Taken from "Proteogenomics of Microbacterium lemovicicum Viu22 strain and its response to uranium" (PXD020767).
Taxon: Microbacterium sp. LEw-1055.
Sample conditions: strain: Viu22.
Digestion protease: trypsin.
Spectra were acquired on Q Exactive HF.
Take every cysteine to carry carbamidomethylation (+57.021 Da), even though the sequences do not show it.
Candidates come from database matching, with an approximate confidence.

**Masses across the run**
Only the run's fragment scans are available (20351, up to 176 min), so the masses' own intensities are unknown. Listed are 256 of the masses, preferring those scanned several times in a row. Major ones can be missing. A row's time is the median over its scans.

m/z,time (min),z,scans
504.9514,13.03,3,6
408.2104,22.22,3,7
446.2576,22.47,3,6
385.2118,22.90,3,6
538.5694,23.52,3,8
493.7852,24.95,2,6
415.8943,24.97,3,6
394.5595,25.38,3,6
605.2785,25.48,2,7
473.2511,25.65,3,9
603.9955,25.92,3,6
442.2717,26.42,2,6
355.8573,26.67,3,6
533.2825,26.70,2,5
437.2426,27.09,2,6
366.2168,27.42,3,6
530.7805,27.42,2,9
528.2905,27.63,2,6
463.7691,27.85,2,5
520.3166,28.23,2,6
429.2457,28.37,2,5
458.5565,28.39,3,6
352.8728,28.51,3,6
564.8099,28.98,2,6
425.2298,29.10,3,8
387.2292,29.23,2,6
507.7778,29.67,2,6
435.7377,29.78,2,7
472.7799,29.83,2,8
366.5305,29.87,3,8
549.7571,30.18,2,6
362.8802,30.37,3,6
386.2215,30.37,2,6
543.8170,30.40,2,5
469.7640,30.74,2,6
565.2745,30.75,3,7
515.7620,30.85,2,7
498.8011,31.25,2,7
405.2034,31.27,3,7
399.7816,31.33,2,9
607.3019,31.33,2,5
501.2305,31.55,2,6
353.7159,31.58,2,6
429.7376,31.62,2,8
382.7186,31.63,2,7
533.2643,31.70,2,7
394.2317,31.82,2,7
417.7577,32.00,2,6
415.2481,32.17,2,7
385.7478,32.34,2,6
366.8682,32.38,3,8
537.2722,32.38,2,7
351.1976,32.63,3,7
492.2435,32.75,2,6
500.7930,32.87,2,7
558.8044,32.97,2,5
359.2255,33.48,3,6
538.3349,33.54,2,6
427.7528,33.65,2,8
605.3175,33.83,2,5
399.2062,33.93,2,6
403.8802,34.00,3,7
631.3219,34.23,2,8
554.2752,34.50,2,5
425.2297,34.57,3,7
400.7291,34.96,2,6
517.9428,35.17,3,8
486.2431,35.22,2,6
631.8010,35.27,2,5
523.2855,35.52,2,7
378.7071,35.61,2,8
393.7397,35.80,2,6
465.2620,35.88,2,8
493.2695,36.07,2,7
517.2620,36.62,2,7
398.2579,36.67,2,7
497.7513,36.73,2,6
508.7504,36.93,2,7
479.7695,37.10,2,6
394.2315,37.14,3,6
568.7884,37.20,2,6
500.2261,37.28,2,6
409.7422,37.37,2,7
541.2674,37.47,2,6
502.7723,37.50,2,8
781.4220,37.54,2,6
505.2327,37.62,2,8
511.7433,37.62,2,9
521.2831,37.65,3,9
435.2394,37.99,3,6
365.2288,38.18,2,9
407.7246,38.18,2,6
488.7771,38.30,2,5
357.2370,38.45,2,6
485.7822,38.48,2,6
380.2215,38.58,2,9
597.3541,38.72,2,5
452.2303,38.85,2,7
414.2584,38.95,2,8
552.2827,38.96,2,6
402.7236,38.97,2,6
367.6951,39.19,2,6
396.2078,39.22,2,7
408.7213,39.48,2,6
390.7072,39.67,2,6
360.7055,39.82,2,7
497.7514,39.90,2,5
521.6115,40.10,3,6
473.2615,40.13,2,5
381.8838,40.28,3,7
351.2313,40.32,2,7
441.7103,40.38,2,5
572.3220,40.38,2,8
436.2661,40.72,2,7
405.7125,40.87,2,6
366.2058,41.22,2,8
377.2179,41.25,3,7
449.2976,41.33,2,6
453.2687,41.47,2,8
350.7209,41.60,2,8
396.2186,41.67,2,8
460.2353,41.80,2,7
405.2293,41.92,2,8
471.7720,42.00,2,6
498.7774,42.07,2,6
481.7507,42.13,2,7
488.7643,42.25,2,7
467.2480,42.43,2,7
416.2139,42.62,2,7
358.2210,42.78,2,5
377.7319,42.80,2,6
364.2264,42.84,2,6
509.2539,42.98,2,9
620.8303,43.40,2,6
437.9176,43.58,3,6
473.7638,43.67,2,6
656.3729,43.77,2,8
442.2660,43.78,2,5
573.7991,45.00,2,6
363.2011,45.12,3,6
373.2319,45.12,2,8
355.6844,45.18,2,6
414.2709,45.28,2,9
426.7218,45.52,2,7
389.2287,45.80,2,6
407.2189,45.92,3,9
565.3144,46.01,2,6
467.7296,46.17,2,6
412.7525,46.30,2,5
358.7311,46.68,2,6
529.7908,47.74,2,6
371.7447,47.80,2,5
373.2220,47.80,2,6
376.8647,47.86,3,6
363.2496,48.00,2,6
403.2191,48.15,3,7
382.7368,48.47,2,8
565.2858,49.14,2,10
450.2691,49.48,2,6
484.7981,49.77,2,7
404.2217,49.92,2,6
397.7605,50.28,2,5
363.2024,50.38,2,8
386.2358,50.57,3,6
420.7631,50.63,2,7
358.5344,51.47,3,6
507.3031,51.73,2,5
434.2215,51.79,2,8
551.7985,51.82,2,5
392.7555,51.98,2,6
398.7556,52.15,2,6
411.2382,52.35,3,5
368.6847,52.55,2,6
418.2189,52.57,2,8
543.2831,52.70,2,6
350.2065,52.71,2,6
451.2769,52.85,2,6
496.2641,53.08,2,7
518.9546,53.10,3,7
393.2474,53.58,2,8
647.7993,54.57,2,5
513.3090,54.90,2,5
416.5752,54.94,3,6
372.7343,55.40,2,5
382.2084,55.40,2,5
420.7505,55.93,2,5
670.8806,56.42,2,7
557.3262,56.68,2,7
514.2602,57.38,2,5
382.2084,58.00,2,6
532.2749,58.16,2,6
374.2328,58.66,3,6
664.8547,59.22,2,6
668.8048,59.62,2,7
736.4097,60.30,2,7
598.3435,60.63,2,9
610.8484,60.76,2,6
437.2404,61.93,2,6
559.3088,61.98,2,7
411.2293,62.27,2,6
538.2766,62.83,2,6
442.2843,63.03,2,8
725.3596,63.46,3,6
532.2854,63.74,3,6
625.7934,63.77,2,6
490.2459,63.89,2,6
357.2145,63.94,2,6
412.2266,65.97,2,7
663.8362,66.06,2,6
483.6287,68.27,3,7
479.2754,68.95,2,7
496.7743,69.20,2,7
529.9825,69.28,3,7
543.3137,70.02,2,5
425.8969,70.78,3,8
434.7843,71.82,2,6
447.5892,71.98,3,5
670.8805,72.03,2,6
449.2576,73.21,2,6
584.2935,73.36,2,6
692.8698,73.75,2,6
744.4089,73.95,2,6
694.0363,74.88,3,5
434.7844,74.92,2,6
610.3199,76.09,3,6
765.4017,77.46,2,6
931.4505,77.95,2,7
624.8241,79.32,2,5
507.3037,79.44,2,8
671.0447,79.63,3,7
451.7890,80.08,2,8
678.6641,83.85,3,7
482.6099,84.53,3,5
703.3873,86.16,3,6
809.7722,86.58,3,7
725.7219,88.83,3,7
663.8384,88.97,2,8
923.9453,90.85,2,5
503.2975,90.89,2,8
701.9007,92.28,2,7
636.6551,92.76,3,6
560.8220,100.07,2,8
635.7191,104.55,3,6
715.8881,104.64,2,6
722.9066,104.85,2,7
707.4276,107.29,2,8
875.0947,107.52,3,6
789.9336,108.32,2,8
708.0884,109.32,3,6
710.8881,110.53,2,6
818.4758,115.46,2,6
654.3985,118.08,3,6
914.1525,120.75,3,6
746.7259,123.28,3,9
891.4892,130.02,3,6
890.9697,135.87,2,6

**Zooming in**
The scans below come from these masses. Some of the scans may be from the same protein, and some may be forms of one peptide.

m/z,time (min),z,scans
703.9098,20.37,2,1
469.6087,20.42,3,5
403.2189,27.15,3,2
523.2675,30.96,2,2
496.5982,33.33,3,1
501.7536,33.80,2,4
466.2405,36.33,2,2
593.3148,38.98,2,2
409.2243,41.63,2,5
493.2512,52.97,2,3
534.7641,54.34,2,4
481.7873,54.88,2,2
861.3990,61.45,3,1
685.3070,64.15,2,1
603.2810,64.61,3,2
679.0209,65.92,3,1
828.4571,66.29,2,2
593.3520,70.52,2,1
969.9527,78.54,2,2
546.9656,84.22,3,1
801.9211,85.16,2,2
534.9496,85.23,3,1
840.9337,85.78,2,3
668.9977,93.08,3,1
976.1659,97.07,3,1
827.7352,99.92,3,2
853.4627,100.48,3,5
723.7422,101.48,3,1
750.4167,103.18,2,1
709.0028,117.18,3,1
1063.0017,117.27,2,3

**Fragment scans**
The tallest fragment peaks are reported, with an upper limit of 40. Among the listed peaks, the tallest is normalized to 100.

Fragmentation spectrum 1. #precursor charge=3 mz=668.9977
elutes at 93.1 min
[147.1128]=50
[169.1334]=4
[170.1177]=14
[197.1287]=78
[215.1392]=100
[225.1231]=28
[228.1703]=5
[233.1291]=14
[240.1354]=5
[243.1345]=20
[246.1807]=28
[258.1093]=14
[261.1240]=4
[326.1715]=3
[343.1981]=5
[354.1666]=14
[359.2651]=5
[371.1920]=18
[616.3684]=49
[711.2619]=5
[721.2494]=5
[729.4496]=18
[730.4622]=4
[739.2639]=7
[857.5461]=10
Peptide: not identified

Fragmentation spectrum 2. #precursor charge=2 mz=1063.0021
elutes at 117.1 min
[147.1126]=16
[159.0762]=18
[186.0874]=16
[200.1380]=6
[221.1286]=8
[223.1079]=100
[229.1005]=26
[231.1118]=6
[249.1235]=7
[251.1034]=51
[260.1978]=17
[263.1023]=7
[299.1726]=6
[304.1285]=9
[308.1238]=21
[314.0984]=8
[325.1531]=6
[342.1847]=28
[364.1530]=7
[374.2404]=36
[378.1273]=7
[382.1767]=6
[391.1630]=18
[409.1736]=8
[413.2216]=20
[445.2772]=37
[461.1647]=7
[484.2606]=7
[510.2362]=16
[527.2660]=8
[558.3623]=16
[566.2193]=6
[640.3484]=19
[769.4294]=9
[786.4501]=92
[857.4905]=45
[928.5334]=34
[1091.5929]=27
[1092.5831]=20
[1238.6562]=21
Peptide: SYGTFDDTFYAAPMLANLK
Match probability: 99%
Peak identities:
ion	m/z
a2	223.1079
y7	786.4501
b2	251.1034
y8	857.4905
y4	445.2772
y3	374.2404
y9	928.5334
internal PML	342.1847
y10	1091.5929
internal PM	229.1005
b3	308.1238
y11	1238.6562
internal APML	413.2216
internal PMLANL	640.3484
internal GT	159.0762
b4-H2O	391.1630
y2	260.1978
y5	558.3623
y1	147.1126
internal AN	186.0874
y7-NH3	769.4294
b4	409.1736
internal TF-CO	221.1286
internal PMLAN	527.2660
internal TF	249.1235
internal TFD	364.1530
internal FD	263.1023
internal FDD	378.1273
internal LAN	299.1726
internal FYA	382.1767
internal TF-H2O	231.1118

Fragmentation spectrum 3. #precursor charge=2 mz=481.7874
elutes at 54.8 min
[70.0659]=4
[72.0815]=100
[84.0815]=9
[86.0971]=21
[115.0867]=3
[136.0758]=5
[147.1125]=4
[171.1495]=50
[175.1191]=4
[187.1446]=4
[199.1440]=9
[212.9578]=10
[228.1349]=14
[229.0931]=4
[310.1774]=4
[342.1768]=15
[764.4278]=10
Peptide: VVLNNLYK
Match probability: 90%
Protein: DNA gyrase subunit A (gyrA, A0A147EYX2, Microbacterium testaceum)
Peak identities:
ion	m/z
immonium V	72.0815
a2	171.1495
immonium L/I	86.0971
internal LNN	342.1768
internal LN	228.1349
y6	764.4278
b2	199.1440
immonium K-NH3	84.0815
immonium Y	136.0758
y2	310.1774
internal NN	229.0931
y1	147.1125

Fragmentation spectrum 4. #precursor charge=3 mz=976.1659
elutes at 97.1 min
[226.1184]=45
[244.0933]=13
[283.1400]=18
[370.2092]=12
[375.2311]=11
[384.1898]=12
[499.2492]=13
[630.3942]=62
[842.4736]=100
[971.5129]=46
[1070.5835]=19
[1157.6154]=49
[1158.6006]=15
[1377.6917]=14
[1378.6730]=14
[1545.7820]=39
Peptide: AALNEITPANTVGEPAGYSVEPDGVVSLR
Match probability: 90%
Peak identities:
ion	m/z
y8	842.4736
y6	630.3942
y11	1157.6154
y9	971.5129
internal PAG	226.1184
y15	1545.7820
y10	1070.5835
internal PAN	283.1400
y13	1377.6917
internal NE	244.0933
b5	499.2492
b4	370.2092
internal TPAN	384.1898
y3	375.2311

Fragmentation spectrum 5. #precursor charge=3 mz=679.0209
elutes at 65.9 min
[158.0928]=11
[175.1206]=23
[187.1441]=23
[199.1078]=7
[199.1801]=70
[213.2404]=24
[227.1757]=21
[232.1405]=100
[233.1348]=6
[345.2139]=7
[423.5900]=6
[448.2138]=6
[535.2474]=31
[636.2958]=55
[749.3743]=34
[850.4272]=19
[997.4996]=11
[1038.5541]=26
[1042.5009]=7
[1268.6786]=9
Peptide: ILAERPAGTEFTLTSTDGR
Match probability: 99%
Peak identities:
ion	m/z
y2	232.1405
a2	199.1801
y6	636.2958
y7	749.3743
y5	535.2474
b10	1038.5541
y1	175.1206
b2	227.1757
y8	850.4272
y1-NH3	158.0928
y9	997.4996
b12-H2O	1268.6786
y4	448.2138

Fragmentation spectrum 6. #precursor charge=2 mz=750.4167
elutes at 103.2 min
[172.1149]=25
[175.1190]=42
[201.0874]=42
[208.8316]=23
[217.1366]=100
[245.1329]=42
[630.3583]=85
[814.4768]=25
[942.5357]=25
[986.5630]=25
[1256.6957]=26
Peptide: MIEALQALGVGIER
Match probability: 90%
Peak identities:
ion	m/z
a2	217.1366
y6	630.3583
y1	175.1190
internal EA	201.0874
b2	245.1329
y8	814.4768
y9	942.5357

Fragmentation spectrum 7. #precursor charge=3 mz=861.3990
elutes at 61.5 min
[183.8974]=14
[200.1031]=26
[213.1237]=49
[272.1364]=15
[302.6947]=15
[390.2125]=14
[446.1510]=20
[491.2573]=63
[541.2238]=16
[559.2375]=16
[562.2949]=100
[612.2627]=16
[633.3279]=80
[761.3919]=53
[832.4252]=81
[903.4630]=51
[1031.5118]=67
Peptide: GDGDTIATTDTTTETAQAAQAATTNR
Match probability: 90%
Peak identities:
ion	m/z
y5	562.2949
y8	832.4252
y6	633.3279
y10	1031.5118
y4	491.2573
y7	761.3919
y9	903.4630
internal AQ	200.1031
b5	446.1510
b6	559.2375
b7-H2O	612.2627
b6-H2O	541.2238
y2-NH3	272.1364
y3	390.2125

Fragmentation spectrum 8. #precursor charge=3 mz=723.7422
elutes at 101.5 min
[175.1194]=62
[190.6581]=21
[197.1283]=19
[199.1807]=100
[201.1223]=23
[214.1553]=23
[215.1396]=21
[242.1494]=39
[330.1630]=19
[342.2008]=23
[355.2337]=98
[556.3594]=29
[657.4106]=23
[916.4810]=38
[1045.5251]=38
Peptide: IIQLIDLTTLEGSDTPGKVR
Match probability: 90%
Peak identities:
ion	m/z
a2	199.1807
b3	355.2337
y1	175.1194
internal IQ	242.1494
y10	1045.5251
y9	916.4810
y5	556.3594
internal LID	342.2008
internal IQ-CO	214.1553
y6	657.4106
internal LT	215.1396
internal LT-H2O	197.1283

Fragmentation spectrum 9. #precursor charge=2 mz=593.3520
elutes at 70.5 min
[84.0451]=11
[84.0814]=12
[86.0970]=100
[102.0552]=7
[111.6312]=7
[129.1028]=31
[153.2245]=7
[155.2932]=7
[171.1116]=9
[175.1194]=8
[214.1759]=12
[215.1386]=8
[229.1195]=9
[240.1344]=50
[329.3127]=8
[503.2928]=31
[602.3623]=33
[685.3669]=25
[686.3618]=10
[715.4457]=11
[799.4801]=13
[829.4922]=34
Peptide: GTVVNLVVATGR
Match probability: 90%
Peak identities:
ion	m/z
immonium L/I	86.0970
b3-H2O	240.1344
y8	829.4922
y6	602.3623
y5	503.2928
y7	715.4457
internal VA	171.1116
y1	175.1194

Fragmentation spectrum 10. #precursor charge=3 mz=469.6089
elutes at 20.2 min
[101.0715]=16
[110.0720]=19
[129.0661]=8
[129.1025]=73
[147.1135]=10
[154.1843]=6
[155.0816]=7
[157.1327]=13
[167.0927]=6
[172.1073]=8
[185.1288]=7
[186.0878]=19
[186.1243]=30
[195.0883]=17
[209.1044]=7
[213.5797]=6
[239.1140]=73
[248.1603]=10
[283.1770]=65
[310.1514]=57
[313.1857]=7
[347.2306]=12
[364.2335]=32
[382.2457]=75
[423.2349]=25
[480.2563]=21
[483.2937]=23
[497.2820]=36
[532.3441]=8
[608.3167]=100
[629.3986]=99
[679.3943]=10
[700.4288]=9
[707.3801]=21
Peptide: THAIGQVAPGKVTK
Match probability: 99%
Peak identities:
ion	m/z
b6	608.3167
y6	629.3986
internal PGKV	382.2457
y1-H2O	129.1025
b2	239.1140
internal PGK	283.1770
b3	310.1514
internal GK	186.1243
b4	423.2349
internal PGKVT	483.2937
b5	480.2563
b7	707.3801
internal GQ	186.0878
immonium H	110.0720
immonium Q	101.0715
internal AI-CO	157.1327
y3	347.2306
y1	147.1135
y2	248.1603
y7	700.4288
y5	532.3441
internal PG	155.0816
internal HA	209.1044
internal AI	185.1288

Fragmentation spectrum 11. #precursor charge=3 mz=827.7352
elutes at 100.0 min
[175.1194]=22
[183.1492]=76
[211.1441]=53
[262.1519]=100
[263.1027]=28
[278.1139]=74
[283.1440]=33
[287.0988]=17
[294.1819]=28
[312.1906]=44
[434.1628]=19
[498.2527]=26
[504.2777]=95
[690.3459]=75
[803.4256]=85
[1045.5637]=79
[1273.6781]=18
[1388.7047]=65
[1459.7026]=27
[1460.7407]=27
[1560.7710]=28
Peptide: GGYFDGNPLTADEVNKLADLESR
Match probability: 90%
Peak identities:
ion	m/z
y2	262.1519
y4	504.2777
y7	803.4256
y9	1045.5637
internal PL-CO	183.1492
y6	690.3459
b3	278.1139
y12	1388.7047
internal PL	211.1441
internal PLT	312.1906
internal PLT-H2O	294.1819
internal FD	263.1027
y1	175.1194
y11	1273.6781
internal DGN	287.0988

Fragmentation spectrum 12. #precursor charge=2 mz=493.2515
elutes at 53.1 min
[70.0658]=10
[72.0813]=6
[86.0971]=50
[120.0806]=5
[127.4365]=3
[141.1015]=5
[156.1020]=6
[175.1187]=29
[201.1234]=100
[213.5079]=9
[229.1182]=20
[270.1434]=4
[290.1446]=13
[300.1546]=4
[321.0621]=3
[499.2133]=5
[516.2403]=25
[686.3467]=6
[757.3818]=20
Peptide: DIAGLPEDR
Match probability: 99%
Peak identities:
ion	m/z
a2	201.1234
immonium L/I	86.0971
y1	175.1187
y4	516.2403
b2	229.1182
y7	757.3818
y2	290.1446
immonium P	70.0658
y6	686.3467
y4-NH3	499.2133
b3	300.1546

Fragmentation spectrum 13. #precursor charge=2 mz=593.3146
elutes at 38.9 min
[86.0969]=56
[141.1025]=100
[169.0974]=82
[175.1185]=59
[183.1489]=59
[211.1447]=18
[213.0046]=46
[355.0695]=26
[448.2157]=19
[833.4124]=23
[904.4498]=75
Peptide: APLAGNTIGTDR
Match probability: 85%
Protein: Oligoribonuclease (orn, A0A147EUF8, Microbacterium testaceum)
Peak identities:
ion	m/z
a2	141.1025
b2	169.0974
y9	904.4498
internal PL-CO	183.1489
y1	175.1185
immonium L/I	86.0969
y8	833.4124
y4	448.2157
internal PL	211.1447

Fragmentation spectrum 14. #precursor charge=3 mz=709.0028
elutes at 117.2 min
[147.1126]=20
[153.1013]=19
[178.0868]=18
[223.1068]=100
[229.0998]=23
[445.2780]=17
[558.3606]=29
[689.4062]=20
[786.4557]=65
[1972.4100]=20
Same neutral mass as scan 2, in a different charge state and at about the same time. Shared peaks include scan 2's y1, y4, y5 and y7.
Peptide: SYGTFDDTFYAAPMLANLK
Match probability: 90%
Peak identities:
ion	m/z
a2	223.1068
y7	786.4557
y5	558.3606
internal PM	229.0998
y1	147.1126
y6	689.4062
y4	445.2780

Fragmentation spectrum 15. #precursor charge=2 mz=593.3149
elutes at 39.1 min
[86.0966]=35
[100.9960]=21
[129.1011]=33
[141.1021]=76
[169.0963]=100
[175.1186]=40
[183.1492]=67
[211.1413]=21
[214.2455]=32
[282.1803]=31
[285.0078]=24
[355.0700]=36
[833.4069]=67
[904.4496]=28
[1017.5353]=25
The same precursor as scan 13 and at about the same time. Recurring here: that scan's b2, y1, y8 and y9.
Peptide: APLAGNTIGTDR
Match probability: 85%
Protein: Oligoribonuclease (orn, A0A147EUF8, Microbacterium testaceum)
Peak identities:
ion	m/z
b2	169.0963
a2	141.1021
y8	833.4069
internal PL-CO	183.1492
y1	175.1186
immonium L/I	86.0966
b3	282.1803
y9	904.4496
y10	1017.5353
internal PL	211.1413

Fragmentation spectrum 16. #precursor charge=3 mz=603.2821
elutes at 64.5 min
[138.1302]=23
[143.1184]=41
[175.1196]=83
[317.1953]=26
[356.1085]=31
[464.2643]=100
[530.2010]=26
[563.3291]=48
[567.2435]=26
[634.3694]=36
Peptide: GDHGYVTEEDAAVFAAR
Match probability: 90%
Peak identities:
ion	m/z
y4	464.2643
y1	175.1196
y5	563.3291
y6	634.3694
y3	317.1953
b5	530.2010

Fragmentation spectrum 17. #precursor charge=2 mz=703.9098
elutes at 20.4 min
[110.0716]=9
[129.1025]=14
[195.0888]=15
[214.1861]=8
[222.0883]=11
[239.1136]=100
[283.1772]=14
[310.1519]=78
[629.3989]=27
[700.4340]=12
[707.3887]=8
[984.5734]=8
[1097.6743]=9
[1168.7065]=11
The same neutral mass as scan 10, at another charge and at about the same time. Recurring here: scan 10's b2, b3, b7, y6 and y7.
Peptide: THAIGQVAPGKVTK
Match probability: 90%
Peak identities:
ion	m/z
b2	239.1136
b3	310.1519
y6	629.3989
internal PGK	283.1772
y1-H2O	129.1025
y7	700.4340
y12	1168.7065
y11	1097.6743
immonium H	110.0716
y10	984.5734
b7	707.3887

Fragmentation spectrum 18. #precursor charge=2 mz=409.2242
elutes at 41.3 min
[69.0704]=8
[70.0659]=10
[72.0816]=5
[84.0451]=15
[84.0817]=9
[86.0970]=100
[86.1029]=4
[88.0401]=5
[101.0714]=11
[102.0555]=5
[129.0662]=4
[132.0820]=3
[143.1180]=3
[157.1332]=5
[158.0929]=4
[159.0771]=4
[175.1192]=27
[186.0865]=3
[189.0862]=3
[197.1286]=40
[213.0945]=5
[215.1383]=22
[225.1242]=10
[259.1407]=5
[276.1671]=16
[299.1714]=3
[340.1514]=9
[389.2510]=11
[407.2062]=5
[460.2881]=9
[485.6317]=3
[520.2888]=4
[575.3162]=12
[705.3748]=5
Peptide: ELDALTR
Match probability: 99%
Peak identities:
ion	m/z
immonium L/I	86.0970
y1	175.1192
a2	215.1383
y2	276.1671
immonium E-H2O	84.0451
y5	575.3162
y3	389.2510
b2-H2O	225.1242
y4	460.2881
b3-H2O	340.1514
y2-NH3	259.1407
a1	102.0555
immonium D	88.0401
y1-NH3	158.0929
Likely interfering peptide: IGQLTMR, charge 2, m/z 409.73; its peaks: b3 299.1714, y3 407.2062, y4 520.2888, y6 705.3748

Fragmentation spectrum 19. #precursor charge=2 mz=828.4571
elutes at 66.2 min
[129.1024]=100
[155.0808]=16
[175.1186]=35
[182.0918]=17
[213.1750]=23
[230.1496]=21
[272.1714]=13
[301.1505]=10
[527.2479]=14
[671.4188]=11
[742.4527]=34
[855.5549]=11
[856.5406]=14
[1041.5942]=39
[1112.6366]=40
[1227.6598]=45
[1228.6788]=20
Peptide: QATKDAGEIAGLNVLR
Match probability: 99%
Peak identities:
ion	m/z
y12	1227.6598
y11	1112.6366
y10	1041.5942
y1	175.1186
y7	742.4527
internal TK	230.1496
b2-H2O	182.0918
b5-NH3	527.2479
y6	671.4188
b3	301.1505

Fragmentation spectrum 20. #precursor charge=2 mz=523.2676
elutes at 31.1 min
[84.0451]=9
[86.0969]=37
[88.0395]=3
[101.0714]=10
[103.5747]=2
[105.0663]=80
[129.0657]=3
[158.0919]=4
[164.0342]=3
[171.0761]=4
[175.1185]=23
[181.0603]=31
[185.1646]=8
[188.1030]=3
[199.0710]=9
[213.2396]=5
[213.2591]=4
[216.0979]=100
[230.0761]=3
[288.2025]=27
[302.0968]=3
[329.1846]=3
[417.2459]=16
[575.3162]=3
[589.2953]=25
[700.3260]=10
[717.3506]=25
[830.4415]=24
Peptide: SQIQGDELR
Match probability: 99%
Protein: YajQ family cyclic di-GMP-binding protein (NMQ05_14680, A0ACD4B4C5, Microbacterium maritypicum)
Peak identities:
ion	m/z
b2	216.0979
immonium L/I	86.0969
y2	288.2025
y6	717.3506
y5	589.2953
y7	830.4415
y1	175.1185
y3	417.2459
y6-NH3	700.3260
immonium Q	101.0714
immonium E-H2O	84.0451
b2-NH3	199.0710
y1-NH3	158.0919
b3	329.1846
internal GDE	302.0968
immonium D	88.0395
a2	188.1030

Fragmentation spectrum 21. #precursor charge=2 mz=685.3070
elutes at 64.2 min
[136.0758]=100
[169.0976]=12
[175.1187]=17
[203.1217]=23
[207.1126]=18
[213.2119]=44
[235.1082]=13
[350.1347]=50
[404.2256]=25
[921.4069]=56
Peptide: YADVAEAMDAASR
Match probability: 90%
Peak identities:
ion	m/z
immonium Y	136.0758
y9	921.4069
b3	350.1347
y4	404.2256
a2	207.1126
y1	175.1187
b2	235.1082

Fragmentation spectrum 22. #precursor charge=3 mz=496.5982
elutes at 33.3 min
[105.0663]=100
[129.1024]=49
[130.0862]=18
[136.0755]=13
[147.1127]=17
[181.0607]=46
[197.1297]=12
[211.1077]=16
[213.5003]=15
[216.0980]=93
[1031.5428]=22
Peptide: SQIQGDELRVQSK
Match probability: 90%
Protein: YajQ family cyclic di-GMP-binding protein (NMQ05_14680, A0ACD4B4C5, Microbacterium maritypicum)
Peak identities:
ion	m/z
b2	216.0980
y1-H2O	129.1024
y9	1031.5428
y1-NH3	130.0862
y1	147.1127

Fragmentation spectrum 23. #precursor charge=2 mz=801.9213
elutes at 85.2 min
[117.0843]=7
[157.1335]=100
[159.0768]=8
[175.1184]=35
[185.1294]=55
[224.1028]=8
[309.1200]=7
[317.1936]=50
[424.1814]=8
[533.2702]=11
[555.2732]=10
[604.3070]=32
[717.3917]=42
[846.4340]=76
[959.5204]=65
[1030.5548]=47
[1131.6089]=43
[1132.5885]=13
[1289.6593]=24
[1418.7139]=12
Peptide: ALEGTTAIELATDAAR
Match probability: 99%
Peak identities:
ion	m/z
a2	157.1335
y8	846.4340
y9	959.5204
b2	185.1294
y3	317.1936
y10	1030.5548
y11	1131.6089
y7	717.3917
y1	175.1184
y6	604.3070
y13	1289.6593
y14	1418.7139
y5	533.2702
b6-H2O	555.2732
internal GT	159.0768

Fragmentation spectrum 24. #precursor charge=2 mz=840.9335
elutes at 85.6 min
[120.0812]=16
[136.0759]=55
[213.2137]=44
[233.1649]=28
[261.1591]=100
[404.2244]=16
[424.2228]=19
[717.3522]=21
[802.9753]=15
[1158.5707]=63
Peptide: LFYVPGSSLPTDGATR
Match probability: 90%
Peak identities:
ion	m/z
b2	261.1591
y12	1158.5707
immonium Y	136.0759
a2	233.1649
y7	717.3522
b3	424.2228
immonium F	120.0812
y4	404.2244

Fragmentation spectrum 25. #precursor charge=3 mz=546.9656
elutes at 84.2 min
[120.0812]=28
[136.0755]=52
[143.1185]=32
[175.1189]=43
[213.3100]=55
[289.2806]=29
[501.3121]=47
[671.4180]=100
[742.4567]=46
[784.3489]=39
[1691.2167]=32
Relative to scan 19, this peptide measures about 17.02 Da lighter. Shared peaks include that scan's y1, y6 and y7.
Peptide: (pyro)-QATKDAGEIAGLNVLR
Match probability: 90%
Peak identities:
ion	m/z
y6	671.4180
y4	501.3121
y7	742.4567
y1	175.1189
b8	784.3489

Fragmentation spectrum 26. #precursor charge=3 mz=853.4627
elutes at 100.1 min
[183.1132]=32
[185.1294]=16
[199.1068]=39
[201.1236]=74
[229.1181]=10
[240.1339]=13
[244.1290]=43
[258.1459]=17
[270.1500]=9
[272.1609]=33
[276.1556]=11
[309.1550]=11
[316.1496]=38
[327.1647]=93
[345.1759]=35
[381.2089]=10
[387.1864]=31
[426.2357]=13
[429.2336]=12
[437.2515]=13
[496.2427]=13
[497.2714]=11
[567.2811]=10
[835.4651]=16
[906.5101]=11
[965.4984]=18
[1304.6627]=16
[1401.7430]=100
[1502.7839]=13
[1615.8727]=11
Peptide: SGVTVALSDILTPPNKGEIVAGYEK
Match probability: 90%
Peak identities:
ion	m/z
y13	1401.7430
b4-H2O	327.1647
internal VT	201.1236
b3	244.1290
internal TP	199.1068
internal LSD	316.1496
b4	345.1759
internal TVA	272.1609
internal VT-H2O	183.1132
internal ALSD	387.1864
y9	965.4984
y2-H2O	258.1459
internal AL	185.1294
y12	1304.6627
y4	496.2427
b5-H2O	426.2357
y14	1502.7839
internal PPNK	437.2515
internal LSDI	429.2336
b6-H2O	497.2714
y15	1615.8727
internal PPN	309.1550
y2	276.1556
internal DI	229.1181
y7-H2O(2+)	381.2089
y5	567.2811

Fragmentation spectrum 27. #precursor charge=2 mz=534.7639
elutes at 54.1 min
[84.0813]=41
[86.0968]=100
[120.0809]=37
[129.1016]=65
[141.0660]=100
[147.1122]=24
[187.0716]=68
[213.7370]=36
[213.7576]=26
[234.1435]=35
Peptide: ADSSFDIVSK
Match probability: 90%
Protein: YajQ family cyclic di-GMP-binding protein (NMQ05_14680, A0ACD4B4C5, Microbacterium maritypicum)
Peak identities:
ion	m/z
immonium L/I	86.0968
b2	187.0716
y1-H2O	129.1016
immonium K-NH3	84.0813
immonium F	120.0809
y2	234.1435
y1	147.1122

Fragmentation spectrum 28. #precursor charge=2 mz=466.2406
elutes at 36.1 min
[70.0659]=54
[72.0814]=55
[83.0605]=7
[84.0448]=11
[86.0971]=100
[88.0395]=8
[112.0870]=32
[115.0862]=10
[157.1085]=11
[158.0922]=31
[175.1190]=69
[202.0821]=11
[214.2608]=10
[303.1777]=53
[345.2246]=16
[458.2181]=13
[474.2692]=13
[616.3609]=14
Peptide: RWDEIGR
Match probability: 95%
Peak identities:
ion	m/z
immonium L/I	86.0971
y1	175.1190
immonium R-NH3	112.0870
y1-NH3	158.0922
y3	345.2246
b3	458.2181
y4	474.2692
y1-H2O	157.1085
immonium E-H2O	84.0448
immonium D	88.0395

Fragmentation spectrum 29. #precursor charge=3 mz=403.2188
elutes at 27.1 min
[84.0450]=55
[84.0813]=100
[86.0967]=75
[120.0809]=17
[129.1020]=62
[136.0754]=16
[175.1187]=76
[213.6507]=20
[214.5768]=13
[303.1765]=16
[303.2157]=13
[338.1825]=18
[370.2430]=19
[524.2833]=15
Peptide: KGAIADQSVYR
Match probability: 90%
Peak identities:
ion	m/z
immonium K-NH3	84.0813
y1	175.1187
immonium L/I	86.0967
immonium Q-NH3	84.0450
b4	370.2430
y2	338.1825
b3-H2O(2+)	120.0809
immonium Y	136.0754
y4	524.2833

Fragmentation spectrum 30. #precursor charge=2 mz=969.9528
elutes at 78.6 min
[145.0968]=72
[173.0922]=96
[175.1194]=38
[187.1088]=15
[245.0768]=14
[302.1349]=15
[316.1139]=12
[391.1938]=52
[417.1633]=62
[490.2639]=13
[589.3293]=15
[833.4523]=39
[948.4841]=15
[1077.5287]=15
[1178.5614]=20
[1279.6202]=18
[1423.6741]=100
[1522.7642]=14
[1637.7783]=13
Peptide: TAEDVGSTTEDMLVVSER
Match probability: 99%
Peak identities:
ion	m/z
y13	1423.6741
b2	173.0922
a2	145.0968
b4	417.1633
y3	391.1938
y7	833.4523
y1	175.1194
y10	1178.5614
y11	1279.6202
internal VS	187.1088
y5	589.3293
y9	1077.5287
y8	948.4841
b3	302.1349
internal ED	245.0768
y14	1522.7642
y4	490.2639
y15	1637.7783
internal AED	316.1139

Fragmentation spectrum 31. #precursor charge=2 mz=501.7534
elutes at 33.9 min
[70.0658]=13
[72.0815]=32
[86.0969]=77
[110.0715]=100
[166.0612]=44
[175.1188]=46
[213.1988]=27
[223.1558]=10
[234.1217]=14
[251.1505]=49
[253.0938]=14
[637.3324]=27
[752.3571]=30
Peptide: LHDYLGER
Match probability: 90%
Peak identities:
ion	m/z
immonium H	110.0715
immonium L/I	86.0969
b2	251.1505
y1	175.1188
y6	752.3571
y5	637.3324
internal HD	253.0938
a2	223.1558

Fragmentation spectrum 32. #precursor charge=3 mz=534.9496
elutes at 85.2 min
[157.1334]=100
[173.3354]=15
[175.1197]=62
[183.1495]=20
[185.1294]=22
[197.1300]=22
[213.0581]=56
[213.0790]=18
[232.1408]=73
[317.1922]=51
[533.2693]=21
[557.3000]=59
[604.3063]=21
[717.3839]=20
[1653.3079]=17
Same neutral mass as scan 23, in a different charge state and at about the same time. The peaks in common include that scan's b2, y1, y3, y5, y6 and y7.
Peptide: ALEGTTAIELATDAAR
Match probability: 90%
Peak identities:
ion	m/z
a2	157.1334
y1	175.1197
y11-H2O(2+)	557.3000
y3	317.1922
b2	185.1294
y5	533.2693
y6	604.3063
y7	717.3839

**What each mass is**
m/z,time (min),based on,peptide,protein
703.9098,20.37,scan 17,THAIGQVAPGKVTK,-
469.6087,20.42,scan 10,THAIGQVAPGKVTK,-
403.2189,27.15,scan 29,KGAIADQSVYR,-
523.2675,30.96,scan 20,SQIQGDELR,YajQ family cyclic di-GMP-binding protein (A0ACD4B4C5)
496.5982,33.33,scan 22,SQIQGDELRVQSK,YajQ family cyclic di-GMP-binding protein (A0ACD4B4C5)
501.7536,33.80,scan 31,LHDYLGER,-
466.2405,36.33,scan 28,RWDEIGR,-
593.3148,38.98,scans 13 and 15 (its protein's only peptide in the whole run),APLAGNTIGTDR,orn (rests on one peptide)
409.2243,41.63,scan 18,ELDALTR,-
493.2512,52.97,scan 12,DIAGLPEDR,-
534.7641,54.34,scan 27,ADSSFDIVSK,YajQ family cyclic di-GMP-binding protein (A0ACD4B4C5)
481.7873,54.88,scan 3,VVLNNLYK,gyrA
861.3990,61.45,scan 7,GDGDTIATTDTTTETAQAAQAATTNR,-
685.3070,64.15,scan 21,YADVAEAMDAASR,-
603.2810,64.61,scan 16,GDHGYVTEEDAAVFAAR,-
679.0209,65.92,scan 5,ILAERPAGTEFTLTSTDGR,-
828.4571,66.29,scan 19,QATKDAGEIAGLNVLR,-
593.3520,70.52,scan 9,GTVVNLVVATGR,-
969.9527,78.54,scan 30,TAEDVGSTTEDMLVVSER,-
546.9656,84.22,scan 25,(pyro)-QATKDAGEIAGLNVLR,-
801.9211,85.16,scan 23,ALEGTTAIELATDAAR,-
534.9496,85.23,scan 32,ALEGTTAIELATDAAR,-
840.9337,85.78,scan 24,LFYVPGSSLPTDGATR,-
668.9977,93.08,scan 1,unassigned,-
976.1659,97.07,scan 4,AALNEITPANTVGEPAGYSVEPDGVVSLR,-
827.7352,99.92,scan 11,GGYFDGNPLTADEVNKLADLESR,-
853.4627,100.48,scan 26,SGVTVALSDILTPPNKGEIVAGYEK,-
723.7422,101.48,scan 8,IIQLIDLTTLEGSDTPGKVR,-
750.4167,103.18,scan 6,MIEALQALGVGIER,-
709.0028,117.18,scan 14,SYGTFDDTFYAAPMLANLK,-
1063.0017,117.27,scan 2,SYGTFDDTFYAAPMLANLK,-

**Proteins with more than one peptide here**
- Scans 20, 22 and 27: 3 peptides of YajQ family cyclic di-GMP-binding protein (NMQ05_14680, A0ACD4B4C5, Microbacterium maritypicum). These scans cover residues 2-11 and 123-135 of its 162 residues.